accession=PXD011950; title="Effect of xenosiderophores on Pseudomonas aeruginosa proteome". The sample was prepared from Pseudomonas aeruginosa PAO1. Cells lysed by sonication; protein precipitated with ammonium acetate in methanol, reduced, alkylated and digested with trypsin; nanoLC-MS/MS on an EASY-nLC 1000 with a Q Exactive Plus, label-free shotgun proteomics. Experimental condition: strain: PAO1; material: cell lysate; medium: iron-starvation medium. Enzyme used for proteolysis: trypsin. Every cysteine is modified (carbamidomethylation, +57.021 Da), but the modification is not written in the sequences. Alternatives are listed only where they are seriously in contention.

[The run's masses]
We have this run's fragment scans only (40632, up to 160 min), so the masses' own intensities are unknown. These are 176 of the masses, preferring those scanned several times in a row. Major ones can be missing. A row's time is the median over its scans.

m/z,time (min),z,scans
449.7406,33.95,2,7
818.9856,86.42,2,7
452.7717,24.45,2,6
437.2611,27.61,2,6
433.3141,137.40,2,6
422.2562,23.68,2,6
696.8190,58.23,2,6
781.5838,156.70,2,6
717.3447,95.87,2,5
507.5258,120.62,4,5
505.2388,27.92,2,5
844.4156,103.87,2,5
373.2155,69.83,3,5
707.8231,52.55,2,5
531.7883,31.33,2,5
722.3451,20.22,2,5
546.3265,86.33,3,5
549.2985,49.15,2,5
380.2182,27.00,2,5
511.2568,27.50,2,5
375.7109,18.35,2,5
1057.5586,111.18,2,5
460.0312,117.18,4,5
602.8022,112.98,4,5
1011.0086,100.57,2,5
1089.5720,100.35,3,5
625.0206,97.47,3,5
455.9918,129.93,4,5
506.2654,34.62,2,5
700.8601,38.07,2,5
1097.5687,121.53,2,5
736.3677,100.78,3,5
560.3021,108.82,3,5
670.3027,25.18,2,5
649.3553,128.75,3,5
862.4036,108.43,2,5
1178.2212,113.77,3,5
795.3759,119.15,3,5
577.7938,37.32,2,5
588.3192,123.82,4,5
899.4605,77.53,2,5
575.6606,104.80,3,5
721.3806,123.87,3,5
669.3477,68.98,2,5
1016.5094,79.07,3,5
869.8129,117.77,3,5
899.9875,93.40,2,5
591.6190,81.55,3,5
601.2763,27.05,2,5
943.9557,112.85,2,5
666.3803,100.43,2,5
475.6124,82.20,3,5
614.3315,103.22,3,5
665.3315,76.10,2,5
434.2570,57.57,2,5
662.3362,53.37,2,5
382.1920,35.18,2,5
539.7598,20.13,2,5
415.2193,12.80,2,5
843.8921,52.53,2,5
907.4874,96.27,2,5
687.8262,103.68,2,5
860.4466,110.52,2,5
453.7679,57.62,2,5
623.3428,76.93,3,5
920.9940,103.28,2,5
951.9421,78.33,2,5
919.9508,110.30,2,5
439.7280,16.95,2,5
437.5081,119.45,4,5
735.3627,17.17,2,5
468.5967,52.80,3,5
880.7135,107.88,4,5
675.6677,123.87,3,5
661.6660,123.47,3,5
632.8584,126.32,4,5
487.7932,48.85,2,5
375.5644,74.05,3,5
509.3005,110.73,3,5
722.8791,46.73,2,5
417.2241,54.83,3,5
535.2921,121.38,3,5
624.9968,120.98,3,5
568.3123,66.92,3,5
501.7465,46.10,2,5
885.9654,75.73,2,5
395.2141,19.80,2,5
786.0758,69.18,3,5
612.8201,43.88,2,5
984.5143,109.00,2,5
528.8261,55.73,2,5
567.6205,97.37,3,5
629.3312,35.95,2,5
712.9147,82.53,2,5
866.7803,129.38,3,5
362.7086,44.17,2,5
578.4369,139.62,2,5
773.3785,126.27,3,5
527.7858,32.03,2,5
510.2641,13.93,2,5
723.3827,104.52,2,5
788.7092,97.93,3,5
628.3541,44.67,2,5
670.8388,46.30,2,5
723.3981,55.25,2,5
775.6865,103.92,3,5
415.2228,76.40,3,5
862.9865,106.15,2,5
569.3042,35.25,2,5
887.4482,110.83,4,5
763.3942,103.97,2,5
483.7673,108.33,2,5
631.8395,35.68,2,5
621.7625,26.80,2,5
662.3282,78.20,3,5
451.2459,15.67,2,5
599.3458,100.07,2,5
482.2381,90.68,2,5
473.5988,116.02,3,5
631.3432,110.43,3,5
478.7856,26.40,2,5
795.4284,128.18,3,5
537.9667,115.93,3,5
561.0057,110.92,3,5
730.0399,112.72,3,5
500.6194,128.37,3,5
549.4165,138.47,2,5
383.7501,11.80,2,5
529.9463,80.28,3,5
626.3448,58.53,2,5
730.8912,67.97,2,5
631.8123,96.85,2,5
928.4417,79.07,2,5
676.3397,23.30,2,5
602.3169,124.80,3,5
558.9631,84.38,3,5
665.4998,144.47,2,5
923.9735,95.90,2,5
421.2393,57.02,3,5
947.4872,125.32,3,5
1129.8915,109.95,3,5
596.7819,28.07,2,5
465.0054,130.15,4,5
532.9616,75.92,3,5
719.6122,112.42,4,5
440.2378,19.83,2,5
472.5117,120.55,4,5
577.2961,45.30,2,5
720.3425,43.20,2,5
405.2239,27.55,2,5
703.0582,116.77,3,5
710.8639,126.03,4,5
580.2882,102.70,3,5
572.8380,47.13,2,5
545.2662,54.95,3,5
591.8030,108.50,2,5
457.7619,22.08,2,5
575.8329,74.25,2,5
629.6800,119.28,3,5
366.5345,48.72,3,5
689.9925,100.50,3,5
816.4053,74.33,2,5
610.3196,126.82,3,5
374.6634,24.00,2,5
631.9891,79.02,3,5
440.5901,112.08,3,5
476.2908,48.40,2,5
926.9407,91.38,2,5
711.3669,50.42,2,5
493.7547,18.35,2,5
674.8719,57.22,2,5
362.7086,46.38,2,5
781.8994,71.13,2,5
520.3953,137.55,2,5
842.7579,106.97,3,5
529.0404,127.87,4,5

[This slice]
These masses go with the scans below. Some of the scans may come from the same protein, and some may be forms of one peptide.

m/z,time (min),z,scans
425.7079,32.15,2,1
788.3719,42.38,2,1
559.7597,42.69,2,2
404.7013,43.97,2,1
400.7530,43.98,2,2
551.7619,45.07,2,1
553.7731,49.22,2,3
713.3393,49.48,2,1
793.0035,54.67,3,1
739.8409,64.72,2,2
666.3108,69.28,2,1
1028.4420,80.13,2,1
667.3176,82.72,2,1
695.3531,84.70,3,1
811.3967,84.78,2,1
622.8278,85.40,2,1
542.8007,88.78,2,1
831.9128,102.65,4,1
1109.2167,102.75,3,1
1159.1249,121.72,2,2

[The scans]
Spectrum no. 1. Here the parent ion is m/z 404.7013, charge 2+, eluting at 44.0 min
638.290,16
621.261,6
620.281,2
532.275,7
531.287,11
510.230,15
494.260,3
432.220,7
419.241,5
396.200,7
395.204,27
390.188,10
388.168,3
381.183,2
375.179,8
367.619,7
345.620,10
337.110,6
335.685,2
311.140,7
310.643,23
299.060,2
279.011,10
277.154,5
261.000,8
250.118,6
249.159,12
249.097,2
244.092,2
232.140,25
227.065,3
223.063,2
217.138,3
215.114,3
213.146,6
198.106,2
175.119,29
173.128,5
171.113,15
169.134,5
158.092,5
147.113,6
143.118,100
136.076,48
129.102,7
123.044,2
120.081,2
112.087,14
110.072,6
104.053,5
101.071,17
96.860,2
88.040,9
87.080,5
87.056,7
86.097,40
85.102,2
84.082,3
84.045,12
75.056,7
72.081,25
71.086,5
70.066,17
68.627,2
Explained peaks:
m/z 175.119: y1
m/z 232.140: y2
m/z 395.204: y3
m/z 510.230: y4
m/z 638.290: y5
m/z 171.113: b2
m/z 158.092: y1-17
m/z 215.114: y2-17
m/z 620.281: y5-18
m/z 621.261: y5-17
m/z 310.643: y5-18(2+)
m/z 143.118: a2
m/z 244.092: QD internal
m/z 84.045: Q-17 immonium
m/z 86.097: L/I immonium
m/z 88.040: D immonium
m/z 101.071: Q immonium
m/z 112.087: R-17 immonium
m/z 136.076: Y immonium
Possible sequences:
1) GIQDYGR, probability 99%

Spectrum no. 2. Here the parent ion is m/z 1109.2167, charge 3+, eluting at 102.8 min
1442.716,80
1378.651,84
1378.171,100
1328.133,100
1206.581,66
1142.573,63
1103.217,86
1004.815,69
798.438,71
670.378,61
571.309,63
Explained peaks:
m/z 1206.581: y22(2+)
m/z 1328.133: y24(2+)
m/z 571.309: b5
m/z 670.378: b6
m/z 798.438: b7
m/z 1103.217: prec-17(3+)
Possible sequences:
1) ALEKEVQDEGATVQSSEDRAPNTLTTHLER as its M+1 isotope, probability 60%
2) another sequence or form, probability 40%

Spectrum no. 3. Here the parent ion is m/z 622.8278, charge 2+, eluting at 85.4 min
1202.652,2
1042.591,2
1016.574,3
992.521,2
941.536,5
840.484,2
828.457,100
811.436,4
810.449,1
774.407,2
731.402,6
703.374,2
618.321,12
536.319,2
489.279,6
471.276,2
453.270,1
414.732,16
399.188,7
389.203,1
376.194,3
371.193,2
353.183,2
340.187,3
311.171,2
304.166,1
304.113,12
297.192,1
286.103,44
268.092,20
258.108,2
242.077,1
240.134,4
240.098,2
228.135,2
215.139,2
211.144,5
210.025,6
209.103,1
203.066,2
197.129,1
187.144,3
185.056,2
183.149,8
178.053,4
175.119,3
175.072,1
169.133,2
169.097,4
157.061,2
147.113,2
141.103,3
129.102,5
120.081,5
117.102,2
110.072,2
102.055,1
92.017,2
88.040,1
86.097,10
Explained peaks:
m/z 175.119: y1
m/z 376.194: y3
m/z 489.279: y4
m/z 618.321: y5
m/z 731.402: y6
m/z 828.457: y7
m/z 414.732: y7(2+)
m/z 941.536: y8
m/z 471.276: y8(2+)
m/z 1042.591: y9
m/z 203.066: b2
m/z 304.113: b3
m/z 810.449: y7-18
m/z 811.436: y7-17
m/z 185.056: b2-18
m/z 286.103: b3-18
m/z 399.188: b4-18
m/z 88.040: a1
m/z 175.072: a2
m/z 183.149: LP-28 internal
m/z 187.144: TL-28 internal
m/z 197.129: TL-18 internal
m/z 211.144: LP internal
m/z 215.139: TL internal
m/z 340.187: PIE internal
m/z 453.270: LPIE internal
m/z 86.097: L/I immonium
m/z 102.055: E immonium
Possible sequences:
1) DSTLPIEISNR, probability 99%

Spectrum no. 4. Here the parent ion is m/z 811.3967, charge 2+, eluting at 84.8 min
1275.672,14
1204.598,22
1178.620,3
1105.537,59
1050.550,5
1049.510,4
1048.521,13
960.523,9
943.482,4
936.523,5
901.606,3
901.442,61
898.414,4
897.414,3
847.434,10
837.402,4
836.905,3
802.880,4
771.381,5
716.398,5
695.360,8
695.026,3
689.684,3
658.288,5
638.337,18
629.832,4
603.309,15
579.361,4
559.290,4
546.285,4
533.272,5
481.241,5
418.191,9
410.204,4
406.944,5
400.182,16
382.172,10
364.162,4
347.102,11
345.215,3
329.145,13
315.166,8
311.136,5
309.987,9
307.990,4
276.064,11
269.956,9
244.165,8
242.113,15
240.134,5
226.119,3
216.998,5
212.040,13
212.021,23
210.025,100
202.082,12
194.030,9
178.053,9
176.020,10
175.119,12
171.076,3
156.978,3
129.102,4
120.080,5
Explained peaks:
m/z 244.165: y2
m/z 345.215: y3
m/z 533.272: y5
m/z 901.442: y9
m/z 1048.521: y10
m/z 1105.537: y11
m/z 1204.598: y12
m/z 418.191: b5
m/z 129.102: y1-18
m/z 242.113: b3-18
m/z 329.145: b4-18
m/z 400.182: b5-18
m/z 802.880: prec-17(2+)
m/z 240.134: PAA internal
m/z 315.166: SAVG internal
m/z 120.080: F immonium
Possible sequences:
1) ASTSAVGFPAAEGMTPK, probability 90%

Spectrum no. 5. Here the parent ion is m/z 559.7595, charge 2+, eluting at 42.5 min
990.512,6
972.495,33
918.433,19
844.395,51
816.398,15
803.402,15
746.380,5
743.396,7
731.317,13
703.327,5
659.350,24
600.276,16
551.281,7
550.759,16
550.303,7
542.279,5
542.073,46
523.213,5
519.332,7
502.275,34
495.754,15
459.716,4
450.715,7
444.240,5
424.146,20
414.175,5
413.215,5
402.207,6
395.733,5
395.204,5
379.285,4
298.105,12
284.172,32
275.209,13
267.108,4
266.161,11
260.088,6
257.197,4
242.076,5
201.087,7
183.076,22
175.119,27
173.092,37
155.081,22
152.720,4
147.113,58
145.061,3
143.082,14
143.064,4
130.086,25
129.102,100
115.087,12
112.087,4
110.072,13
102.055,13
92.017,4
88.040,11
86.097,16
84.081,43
Explained peaks:
m/z 147.113: y1
m/z 284.172: y2
m/z 413.215: y3
m/z 659.350: y5
m/z 746.380: y6
m/z 803.402: y7
m/z 402.207: y7(2+)
m/z 918.433: y8
m/z 459.716: y8(2+)
m/z 201.087: b2
m/z 129.102: y1-18
m/z 130.086: y1-17
m/z 266.161: y2-18
m/z 395.204: y3-18
m/z 542.279: y4-18
m/z 450.715: y8-18(2+)
m/z 183.076: b2-18
m/z 298.105: b3-18
m/z 102.055: a1
m/z 173.092: a2
m/z 550.759: prec-18(2+)
m/z 242.076: DGS-18 internal
m/z 260.088: DGS internal
m/z 414.175: FEH internal
m/z 84.081: K-17 immonium
m/z 88.040: D immonium
m/z 110.072: H immonium
Possible sequences:
1) EADGSVFEHK, probability 99%

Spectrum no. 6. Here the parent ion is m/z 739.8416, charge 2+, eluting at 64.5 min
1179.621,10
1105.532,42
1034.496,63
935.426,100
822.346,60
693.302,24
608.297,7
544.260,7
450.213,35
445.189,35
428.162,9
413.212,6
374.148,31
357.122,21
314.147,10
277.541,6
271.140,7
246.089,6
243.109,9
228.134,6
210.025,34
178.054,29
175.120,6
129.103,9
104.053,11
Explained peaks:
m/z 175.120: y1
m/z 450.213: y4
m/z 693.302: y6
m/z 822.346: y7
m/z 935.426: y8
m/z 1034.496: y9
m/z 1105.532: y10
m/z 246.089: b2
m/z 374.148: b3
m/z 445.189: b4
m/z 544.260: b5
m/z 608.297: y11-18(2+)
m/z 357.122: b3-17
m/z 428.162: b4-17
m/z 243.109: NQ internal
m/z 314.147: NQA internal
m/z 413.212: NQAV internal
m/z 104.053: M immonium
Possible sequences:
1) MNQAVIEQDGMSR, probability 99%

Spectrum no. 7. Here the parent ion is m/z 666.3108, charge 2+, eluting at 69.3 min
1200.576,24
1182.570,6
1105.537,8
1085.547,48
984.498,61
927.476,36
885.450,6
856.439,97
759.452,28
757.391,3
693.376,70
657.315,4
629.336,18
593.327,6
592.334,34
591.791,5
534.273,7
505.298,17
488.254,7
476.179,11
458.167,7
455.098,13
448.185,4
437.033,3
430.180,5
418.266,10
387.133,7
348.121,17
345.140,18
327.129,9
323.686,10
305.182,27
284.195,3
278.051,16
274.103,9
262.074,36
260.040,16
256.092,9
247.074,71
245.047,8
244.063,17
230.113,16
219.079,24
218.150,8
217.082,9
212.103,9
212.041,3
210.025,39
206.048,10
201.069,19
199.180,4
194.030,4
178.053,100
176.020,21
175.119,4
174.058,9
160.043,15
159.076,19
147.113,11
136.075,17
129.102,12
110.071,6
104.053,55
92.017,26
Explained peaks:
m/z 147.113: y1
m/z 218.150: y2
m/z 305.182: y3
m/z 418.266: y4
m/z 505.298: y5
m/z 592.334: y6
m/z 693.376: y7
m/z 856.439: y8
m/z 927.476: y9
m/z 984.498: y10
m/z 1085.547: y11
m/z 1200.576: y12
m/z 247.074: b2
m/z 348.121: b3
m/z 476.179: b5
m/z 129.102: y1-18
m/z 534.273: y11-18(2+)
m/z 1182.570: y12-18
m/z 591.791: y12-18(2+)
m/z 387.133: b4-18
m/z 458.167: b5-18
m/z 219.079: a2
m/z 448.185: a5
m/z 159.076: TG internal
m/z 212.103: TGA-18 internal
m/z 217.082: DT internal
m/z 230.113: TGA internal
m/z 256.092: DTG-18 internal
m/z 274.103: DTG internal
m/z 345.140: DTGA internal
m/z 104.053: M immonium
m/z 136.075: Y immonium
Possible sequences:
1) MDTGAYTSSLSAK, probability 99%
Probable co-eluting peptide: LLGYQQPVSGGGR/2 at m/z 666.36, with y1 175.119, b3 284.195, y7 629.336, y8 757.391, y9 885.450, y11 1105.537

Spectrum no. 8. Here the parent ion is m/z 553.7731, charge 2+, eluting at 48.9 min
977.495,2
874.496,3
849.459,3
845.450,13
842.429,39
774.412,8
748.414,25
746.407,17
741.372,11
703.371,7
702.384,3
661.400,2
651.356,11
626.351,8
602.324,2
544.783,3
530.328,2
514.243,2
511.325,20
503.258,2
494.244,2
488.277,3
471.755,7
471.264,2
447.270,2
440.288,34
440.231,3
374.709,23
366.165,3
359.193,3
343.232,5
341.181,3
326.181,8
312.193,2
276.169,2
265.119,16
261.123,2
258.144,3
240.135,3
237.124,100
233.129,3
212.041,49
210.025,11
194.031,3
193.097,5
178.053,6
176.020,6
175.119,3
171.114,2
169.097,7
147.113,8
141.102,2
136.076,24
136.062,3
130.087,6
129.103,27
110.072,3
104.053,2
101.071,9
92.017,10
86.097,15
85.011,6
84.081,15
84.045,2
Explained peaks:
m/z 147.113: y1
m/z 343.232: y3
m/z 440.288: y4
m/z 511.325: y5
m/z 626.351: y6
m/z 741.372: y7
m/z 842.429: y8
m/z 265.119: b2
m/z 366.165: b3
m/z 129.103: y1-18
m/z 130.087: y1-17
m/z 494.244: y9-18(2+)
m/z 237.124: a2
m/z 141.102: AP-28 internal
m/z 169.097: AP internal
m/z 84.081: K-17 immonium
m/z 136.076: Y immonium
Possible sequences:
1) TYTDDAPPVK, probability 99%

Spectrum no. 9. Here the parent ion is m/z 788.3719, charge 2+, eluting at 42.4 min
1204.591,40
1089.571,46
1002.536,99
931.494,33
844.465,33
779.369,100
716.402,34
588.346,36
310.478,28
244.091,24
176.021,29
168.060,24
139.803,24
Explained peaks:
m/z 588.346: y5
m/z 716.402: y6
m/z 844.465: y7
m/z 931.494: y8
m/z 1002.536: y9
m/z 1089.571: y10
m/z 1204.591: y11
m/z 244.091: b2
m/z 779.369: prec-18(2+)
Possible sequences:
1) QDGADSASQQQTALR, probability 99%

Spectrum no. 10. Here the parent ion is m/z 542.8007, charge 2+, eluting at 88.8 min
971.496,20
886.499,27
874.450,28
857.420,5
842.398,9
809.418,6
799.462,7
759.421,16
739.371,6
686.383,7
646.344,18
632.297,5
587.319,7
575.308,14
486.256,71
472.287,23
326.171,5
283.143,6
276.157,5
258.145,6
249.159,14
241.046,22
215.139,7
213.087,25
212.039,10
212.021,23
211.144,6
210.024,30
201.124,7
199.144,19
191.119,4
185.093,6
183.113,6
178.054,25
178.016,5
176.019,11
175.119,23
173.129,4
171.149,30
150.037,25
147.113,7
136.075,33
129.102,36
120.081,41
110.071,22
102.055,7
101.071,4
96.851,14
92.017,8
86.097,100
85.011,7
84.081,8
Explained peaks:
m/z 147.113: y1
m/z 276.157: y2
m/z 575.308: y5
m/z 646.344: y6
m/z 759.421: y7
m/z 874.450: y8
m/z 971.496: y9
m/z 486.256: y9(2+)
m/z 211.144: b2
m/z 326.171: b3
m/z 129.102: y1-18
m/z 258.145: y2-18
m/z 857.420: y8-17
m/z 84.081: K-17 immonium
m/z 86.097: L/I immonium
m/z 102.055: E immonium
Possible sequences:
1) IPDLAGLEEK, probability 99%

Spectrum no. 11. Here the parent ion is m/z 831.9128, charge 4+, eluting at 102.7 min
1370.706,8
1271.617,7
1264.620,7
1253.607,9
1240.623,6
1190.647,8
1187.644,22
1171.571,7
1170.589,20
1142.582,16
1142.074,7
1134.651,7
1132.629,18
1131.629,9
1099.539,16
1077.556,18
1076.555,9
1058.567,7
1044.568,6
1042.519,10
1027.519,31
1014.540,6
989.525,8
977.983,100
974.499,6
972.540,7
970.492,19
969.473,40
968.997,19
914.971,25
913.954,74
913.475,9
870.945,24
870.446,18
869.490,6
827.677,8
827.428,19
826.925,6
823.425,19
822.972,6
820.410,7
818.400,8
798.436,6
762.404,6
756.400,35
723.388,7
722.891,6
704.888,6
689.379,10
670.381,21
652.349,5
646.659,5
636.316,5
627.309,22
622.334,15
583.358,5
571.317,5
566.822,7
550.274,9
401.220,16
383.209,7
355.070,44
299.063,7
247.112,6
Explained peaks:
m/z 756.400: y6
m/z 869.490: y7
m/z 704.888: y12(2+)
m/z 762.404: y13(2+)
m/z 826.925: y14(2+)
m/z 870.446: y15(2+)
m/z 913.954: y16(2+)
m/z 977.983: y17(2+)
m/z 1027.519: y18(2+)
m/z 1142.074: y21(2+)
m/z 571.317: b5
m/z 670.381: b6
m/z 798.436: b7
m/z 913.475: b8
m/z 1042.519: b9
m/z 1099.539: b10
m/z 550.274: b10(2+)
m/z 1170.589: b11
m/z 1271.617: b12
m/z 636.316: b12(2+)
m/z 1370.706: b13
m/z 818.400: y14-17(2+)
m/z 968.997: y17-18(2+)
m/z 969.473: y17-17(2+)
m/z 1253.607: b12-18
m/z 627.309: b12-18(2+)
m/z 1142.582: a11
m/z 827.428: prec-18(4+)
m/z 827.677: prec-17(4+)
m/z 870.945: y15(2+)+i
Possible sequences:
1) ALEKEVQDEGATVQSSEDRAPNTLTTHLER, probability 99%

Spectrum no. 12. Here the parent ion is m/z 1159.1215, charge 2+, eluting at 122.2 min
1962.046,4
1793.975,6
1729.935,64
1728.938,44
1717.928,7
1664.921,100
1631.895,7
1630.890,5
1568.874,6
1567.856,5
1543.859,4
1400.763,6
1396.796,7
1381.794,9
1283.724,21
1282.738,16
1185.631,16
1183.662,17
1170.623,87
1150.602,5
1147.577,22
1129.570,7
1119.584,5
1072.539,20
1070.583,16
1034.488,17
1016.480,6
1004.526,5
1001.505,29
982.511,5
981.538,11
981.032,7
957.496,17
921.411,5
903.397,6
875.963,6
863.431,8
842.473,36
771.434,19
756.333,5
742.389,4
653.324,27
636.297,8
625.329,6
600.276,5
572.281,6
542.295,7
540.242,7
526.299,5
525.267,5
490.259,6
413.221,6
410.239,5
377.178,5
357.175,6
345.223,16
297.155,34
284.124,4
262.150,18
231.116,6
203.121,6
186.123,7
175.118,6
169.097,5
Explained peaks:
m/z 175.118: y1
m/z 262.150: y2
m/z 377.178: y3
m/z 490.259: y4
m/z 771.434: y7
m/z 842.473: y8
m/z 957.496: y9
m/z 1070.583: y10
m/z 1183.662: y11
m/z 1282.738: y12
m/z 1381.794: y13
m/z 1567.856: y15
m/z 1664.921: y16
m/z 981.032: y19(2+)
m/z 357.175: b4
m/z 525.267: b6
m/z 653.324: b7
m/z 636.297: b7-17
m/z 625.329: a7
m/z 1150.602: prec-17(2+)
m/z 284.124: GEP internal
m/z 297.155: PAQ internal
m/z 981.538: y19(2+)+i
Possible sequences:
1) IGGEPAQPGEVVLLDAPALLDSR, probability 99%

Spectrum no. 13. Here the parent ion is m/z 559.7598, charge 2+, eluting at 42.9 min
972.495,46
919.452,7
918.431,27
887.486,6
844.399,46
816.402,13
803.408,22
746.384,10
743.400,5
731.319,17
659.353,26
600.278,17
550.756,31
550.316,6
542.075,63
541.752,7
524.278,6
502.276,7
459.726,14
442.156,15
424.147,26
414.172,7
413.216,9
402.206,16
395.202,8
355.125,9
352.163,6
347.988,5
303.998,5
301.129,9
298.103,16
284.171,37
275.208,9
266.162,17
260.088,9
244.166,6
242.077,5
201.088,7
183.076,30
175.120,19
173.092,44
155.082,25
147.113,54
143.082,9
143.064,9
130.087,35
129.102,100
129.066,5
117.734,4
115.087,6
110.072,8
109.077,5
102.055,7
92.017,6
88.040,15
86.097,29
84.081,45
The same precursor as scan 5 and at about the same time. Recurring here: scan 5's y2, y3, y5, y6, y7, y7(2+), y8 and y8(2+).
Explained peaks:
m/z 147.113: y1
m/z 284.171: y2
m/z 413.216: y3
m/z 659.353: y5
m/z 746.384: y6
m/z 803.408: y7
m/z 402.206: y7(2+)
m/z 918.431: y8
m/z 459.726: y8(2+)
m/z 201.088: b2
m/z 129.102: y1-18
m/z 130.087: y1-17
m/z 266.162: y2-18
m/z 395.202: y3-18
m/z 183.076: b2-18
m/z 298.103: b3-18
m/z 355.125: b4-18
m/z 442.156: b5-18
m/z 102.055: a1
m/z 173.092: a2
m/z 550.756: prec-18(2+)
m/z 242.077: DGS-18 internal
m/z 260.088: DGS internal
m/z 84.081: K-17 immonium
m/z 88.040: D immonium
m/z 110.072: H immonium
Possible sequences:
1) EADGSVFEHK, probability 99%

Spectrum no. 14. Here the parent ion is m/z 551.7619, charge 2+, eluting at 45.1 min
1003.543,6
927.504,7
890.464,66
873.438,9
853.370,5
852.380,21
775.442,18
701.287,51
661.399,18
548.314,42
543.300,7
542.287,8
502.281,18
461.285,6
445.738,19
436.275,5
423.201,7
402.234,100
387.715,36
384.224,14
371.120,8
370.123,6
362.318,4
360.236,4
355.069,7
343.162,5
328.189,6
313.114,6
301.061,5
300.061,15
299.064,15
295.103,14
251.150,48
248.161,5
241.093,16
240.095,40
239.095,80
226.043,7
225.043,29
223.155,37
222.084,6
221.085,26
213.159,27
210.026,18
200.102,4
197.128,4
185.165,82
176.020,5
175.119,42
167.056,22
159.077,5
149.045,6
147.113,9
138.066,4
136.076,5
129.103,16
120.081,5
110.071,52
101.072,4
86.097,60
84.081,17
Explained peaks:
m/z 147.113: y1
m/z 248.161: y2
m/z 402.234: y4
m/z 852.380: y8
m/z 251.150: b2
m/z 423.201: b4
m/z 701.287: b6
m/z 129.103: y1-18
m/z 384.224: y4-18
m/z 223.155: a2
m/z 84.081: K-17 immonium
m/z 86.097: L/I immonium
m/z 110.071: H immonium
m/z 136.076: Y immonium
Possible sequences:
1) HLGDYDPGTK, probability 99%
Probable co-eluting peptide: VLDNLSTGKR/2 at m/z 551.82, with y1 175.119, b2 213.159, b3 328.189, y3 360.236, y4 461.285, y5 548.314, y6 661.399, y7 775.442, y8 890.464

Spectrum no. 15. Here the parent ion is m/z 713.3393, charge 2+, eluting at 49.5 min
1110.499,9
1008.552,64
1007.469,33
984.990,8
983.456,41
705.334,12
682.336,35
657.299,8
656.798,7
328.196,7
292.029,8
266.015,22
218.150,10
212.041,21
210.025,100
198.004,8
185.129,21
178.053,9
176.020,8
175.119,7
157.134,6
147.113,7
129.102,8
Explained peaks:
m/z 147.113: y1
m/z 218.150: y2
m/z 1110.499: y9
m/z 656.798: y11(2+)
m/z 185.129: b2
m/z 129.102: y1-18
m/z 328.196: y3-18
m/z 157.134: a2
m/z 657.299: y11(2+)+i
Possible sequences:
1) IAMNDKEYDQAK, probability 90%

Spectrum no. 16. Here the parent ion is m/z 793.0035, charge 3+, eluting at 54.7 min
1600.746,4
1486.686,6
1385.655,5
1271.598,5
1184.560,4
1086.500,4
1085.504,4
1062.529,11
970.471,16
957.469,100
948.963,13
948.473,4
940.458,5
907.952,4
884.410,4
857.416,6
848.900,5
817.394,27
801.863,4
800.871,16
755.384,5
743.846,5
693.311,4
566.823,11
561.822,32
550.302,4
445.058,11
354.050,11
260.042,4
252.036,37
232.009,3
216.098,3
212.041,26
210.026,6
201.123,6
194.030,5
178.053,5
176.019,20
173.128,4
Explained peaks: -
Possible sequences: not identified

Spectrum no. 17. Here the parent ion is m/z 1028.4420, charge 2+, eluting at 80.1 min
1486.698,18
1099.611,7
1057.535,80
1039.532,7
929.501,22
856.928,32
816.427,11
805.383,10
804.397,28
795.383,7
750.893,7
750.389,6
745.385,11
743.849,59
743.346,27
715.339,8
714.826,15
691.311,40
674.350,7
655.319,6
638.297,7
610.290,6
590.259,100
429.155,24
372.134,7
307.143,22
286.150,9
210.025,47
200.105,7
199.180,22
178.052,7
Explained peaks: -
Possible sequences: unknown

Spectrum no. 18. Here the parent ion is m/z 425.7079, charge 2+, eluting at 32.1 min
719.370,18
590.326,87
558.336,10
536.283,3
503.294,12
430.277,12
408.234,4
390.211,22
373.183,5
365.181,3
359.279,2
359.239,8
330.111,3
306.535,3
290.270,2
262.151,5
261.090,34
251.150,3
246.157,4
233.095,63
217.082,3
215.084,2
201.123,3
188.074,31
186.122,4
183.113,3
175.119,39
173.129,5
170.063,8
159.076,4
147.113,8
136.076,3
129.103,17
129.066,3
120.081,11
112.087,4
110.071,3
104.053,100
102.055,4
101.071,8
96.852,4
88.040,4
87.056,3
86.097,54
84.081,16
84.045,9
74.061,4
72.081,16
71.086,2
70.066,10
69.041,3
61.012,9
Explained peaks:
m/z 175.119: y1
m/z 262.151: y2
m/z 390.211: y3
m/z 503.294: y4
m/z 590.326: y5
m/z 719.370: y6
m/z 261.090: b2
m/z 373.183: y3-17
m/z 330.111: b3-18
m/z 233.095: a2
m/z 173.129: SI-28 internal
m/z 183.113: SI-18 internal
m/z 201.123: SI internal
m/z 217.082: ES internal
m/z 84.045: E-18 immonium
m/z 86.097: L/I immonium
m/z 101.071: Q immonium
m/z 102.055: E immonium
m/z 104.053: M immonium
m/z 112.087: R-17 immonium
Possible sequences:
1) MESIQSR, probability 99%

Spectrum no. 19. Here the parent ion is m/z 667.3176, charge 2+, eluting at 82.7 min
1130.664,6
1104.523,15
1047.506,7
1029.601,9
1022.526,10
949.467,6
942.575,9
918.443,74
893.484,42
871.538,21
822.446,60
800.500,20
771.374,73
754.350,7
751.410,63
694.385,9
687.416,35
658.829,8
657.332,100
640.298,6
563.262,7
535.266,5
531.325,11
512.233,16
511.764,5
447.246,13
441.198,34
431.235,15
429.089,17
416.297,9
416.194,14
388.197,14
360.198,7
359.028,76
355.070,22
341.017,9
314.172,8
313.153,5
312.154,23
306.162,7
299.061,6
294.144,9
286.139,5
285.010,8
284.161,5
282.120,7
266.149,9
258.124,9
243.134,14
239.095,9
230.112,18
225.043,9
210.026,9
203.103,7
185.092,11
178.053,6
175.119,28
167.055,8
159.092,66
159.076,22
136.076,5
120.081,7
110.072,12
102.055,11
Explained peaks:
m/z 175.119: y1
m/z 360.198: y3
m/z 431.235: y4
m/z 657.332: y6
m/z 771.374: y7
m/z 918.443: y8
m/z 1104.523: y9
m/z 159.076: b2
m/z 230.112: b3
m/z 416.194: b4
m/z 563.262: b5
m/z 640.298: y6-17
m/z 754.350: y7-17
m/z 388.197: a4
m/z 535.266: a5
m/z 102.055: E immonium
m/z 120.081: F immonium
m/z 159.092: W immonium
Possible sequences:
1) TGAWFNPEAGQR, probability 99%

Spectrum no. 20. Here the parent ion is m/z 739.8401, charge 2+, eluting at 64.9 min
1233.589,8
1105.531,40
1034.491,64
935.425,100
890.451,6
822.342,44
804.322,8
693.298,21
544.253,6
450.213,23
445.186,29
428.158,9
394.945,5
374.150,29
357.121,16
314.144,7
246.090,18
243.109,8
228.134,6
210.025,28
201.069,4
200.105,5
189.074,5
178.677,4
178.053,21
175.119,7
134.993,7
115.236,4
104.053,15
Same precursor as scan 6 and at about the same time. The peaks in common include scan 6's b5, y1, y4, y6, y7, y8, y9 and y10.
Explained peaks:
m/z 175.119: y1
m/z 450.213: y4
m/z 693.298: y6
m/z 822.342: y7
m/z 935.425: y8
m/z 1034.491: y9
m/z 1105.531: y10
m/z 1233.589: y11
m/z 246.090: b2
m/z 374.150: b3
m/z 445.186: b4
m/z 544.253: b5
m/z 357.121: b3-17
m/z 428.158: b4-17
m/z 200.105: QA internal
m/z 243.109: NQ internal
m/z 314.144: NQA internal
m/z 104.053: M immonium
Possible sequences:
1) MNQAVIEQDGMSR, probability 99%

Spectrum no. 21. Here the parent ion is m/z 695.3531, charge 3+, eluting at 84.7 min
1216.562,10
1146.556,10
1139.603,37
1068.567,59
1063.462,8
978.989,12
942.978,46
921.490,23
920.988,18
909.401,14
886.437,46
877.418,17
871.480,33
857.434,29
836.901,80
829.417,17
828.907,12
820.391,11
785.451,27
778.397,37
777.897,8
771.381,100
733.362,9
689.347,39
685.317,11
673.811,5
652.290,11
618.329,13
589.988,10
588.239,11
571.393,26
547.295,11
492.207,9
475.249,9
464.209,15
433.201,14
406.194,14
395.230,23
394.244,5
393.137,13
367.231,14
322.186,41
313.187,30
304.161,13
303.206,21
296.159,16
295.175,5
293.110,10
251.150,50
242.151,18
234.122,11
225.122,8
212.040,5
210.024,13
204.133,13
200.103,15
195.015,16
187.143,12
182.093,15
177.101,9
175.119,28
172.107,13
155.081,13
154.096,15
Explained peaks:
m/z 175.119: y1
m/z 304.161: y2
m/z 433.201: y3
m/z 857.434: y7
m/z 771.381: y13(2+)
m/z 836.901: y14(2+)
m/z 886.437: y15(2+)
m/z 942.978: y16(2+)
m/z 200.103: b2
m/z 313.187: b3
m/z 182.093: b2-18
m/z 295.175: b3-18
m/z 296.159: b3-17
m/z 394.244: b4-18
m/z 395.230: b4-17
m/z 172.107: a2
m/z 689.347: prec-18(3+)
Possible sequences:
1) QALVMPSTQRDPIVDEER, probability 90%

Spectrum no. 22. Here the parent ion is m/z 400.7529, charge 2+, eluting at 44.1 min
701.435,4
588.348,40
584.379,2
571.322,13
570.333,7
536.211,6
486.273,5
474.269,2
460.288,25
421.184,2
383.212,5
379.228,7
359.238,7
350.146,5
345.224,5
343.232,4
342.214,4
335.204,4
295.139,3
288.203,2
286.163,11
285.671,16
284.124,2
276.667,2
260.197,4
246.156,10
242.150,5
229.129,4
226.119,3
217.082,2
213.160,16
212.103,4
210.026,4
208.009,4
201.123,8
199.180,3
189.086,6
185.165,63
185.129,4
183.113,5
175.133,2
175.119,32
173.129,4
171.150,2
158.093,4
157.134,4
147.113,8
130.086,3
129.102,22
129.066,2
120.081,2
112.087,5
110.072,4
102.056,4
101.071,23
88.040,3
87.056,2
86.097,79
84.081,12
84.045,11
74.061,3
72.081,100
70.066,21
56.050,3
Explained peaks:
m/z 175.119: y1
m/z 246.156: y2
m/z 359.238: y3
m/z 460.288: y4
m/z 588.348: y5
m/z 701.435: y6
m/z 213.160: b2
m/z 158.093: y1-17
m/z 229.129: y2-17
m/z 342.214: y3-17
m/z 570.333: y5-18
m/z 571.322: y5-17
m/z 285.671: y5-18(2+)
m/z 286.163: y5-17(2+)
m/z 185.165: a2
m/z 157.134: IA-28 internal
m/z 185.129: IA internal
m/z 242.150: LQ internal
m/z 72.081: V immonium
m/z 74.061: T immonium
m/z 84.045: Q-17 immonium
m/z 86.097: L/I immonium
m/z 101.071: Q immonium
m/z 112.087: R-17 immonium
Possible sequences:
1) VLQTIAR, probability 99%

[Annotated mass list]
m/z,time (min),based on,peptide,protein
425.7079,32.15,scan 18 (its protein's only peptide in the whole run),MESIQSR,Pf6r (A0A8I3B084) (rests on one peptide)
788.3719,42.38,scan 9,QDGADSASQQQTALR,hasR
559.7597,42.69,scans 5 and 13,EADGSVFEHK,Retropepsin-like aspartic endopeptidase domain-containing protein (Q9I656)
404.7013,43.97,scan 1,GIQDYGR,hasR
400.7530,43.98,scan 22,VLQTIAR,pslE
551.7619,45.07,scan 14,HLGDYDPGTK,hasR
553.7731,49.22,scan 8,TYTDDAPPVK,pslE
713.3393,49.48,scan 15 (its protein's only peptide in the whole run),IAMNDKEYDQAK,DUF4398 domain-containing protein (Q9HXU9) (rests on one peptide)
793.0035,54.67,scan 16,no label,-
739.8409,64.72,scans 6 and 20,MNQAVIEQDGMSR,chpC
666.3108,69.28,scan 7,MDTGAYTSSLSAK,Retropepsin-like aspartic endopeptidase domain-containing protein (Q9I656)
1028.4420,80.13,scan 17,no label,-
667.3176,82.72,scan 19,TGAWFNPEAGQR,hasR
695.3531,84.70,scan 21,QALVMPSTQRDPIVDEER,pslE
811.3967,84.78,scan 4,ASTSAVGFPAAEGMTPK,hasR
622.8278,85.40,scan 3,DSTLPIEISNR,pslE
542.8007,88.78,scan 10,IPDLAGLEEK,chpC
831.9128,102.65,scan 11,ALEKEVQDEGATVQSSEDRAPNTLTTHLER,pslE
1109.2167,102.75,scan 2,ALEKEVQDEGATVQSSEDRAPNTLTTHLER as its M+1 isotope (uncertain),"pslE, if the peptide is right"
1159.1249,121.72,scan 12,IGGEPAQPGEVVLLDAPALLDSR,pslE

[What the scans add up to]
- Scans 1, 4, 9, 14 and 19: 5 peptides of Heme uptake outer membrane receptor HasR (hasR, Q9HYJ7). These scans cover residues 37-51, 198-204, 317-326, 334-345 and 501-517 of its 891 residues.
- Scans 3, 8, 11, 12, 21 and 22: 6 peptides of PslE (pslE, Q9I1N4). These scans cover residues 56-84, 317-326, 334-363, 573-595 and 651-657 of its 662 residues. Scan 2 may belong here too.
- Scans 5, 7 and 13: 2 peptides of Retropepsin-like aspartic endopeptidase domain-containing protein (PA0462, Q9I656). These scans cover residues 107-119 and 140-149 of its 234 residues.
- Scans 6, 10 and 20: 2 peptides of Probable chemotaxis protein (chpC, G3XD95). These scans cover residues 1-13 and 152-161 of its 168 residues.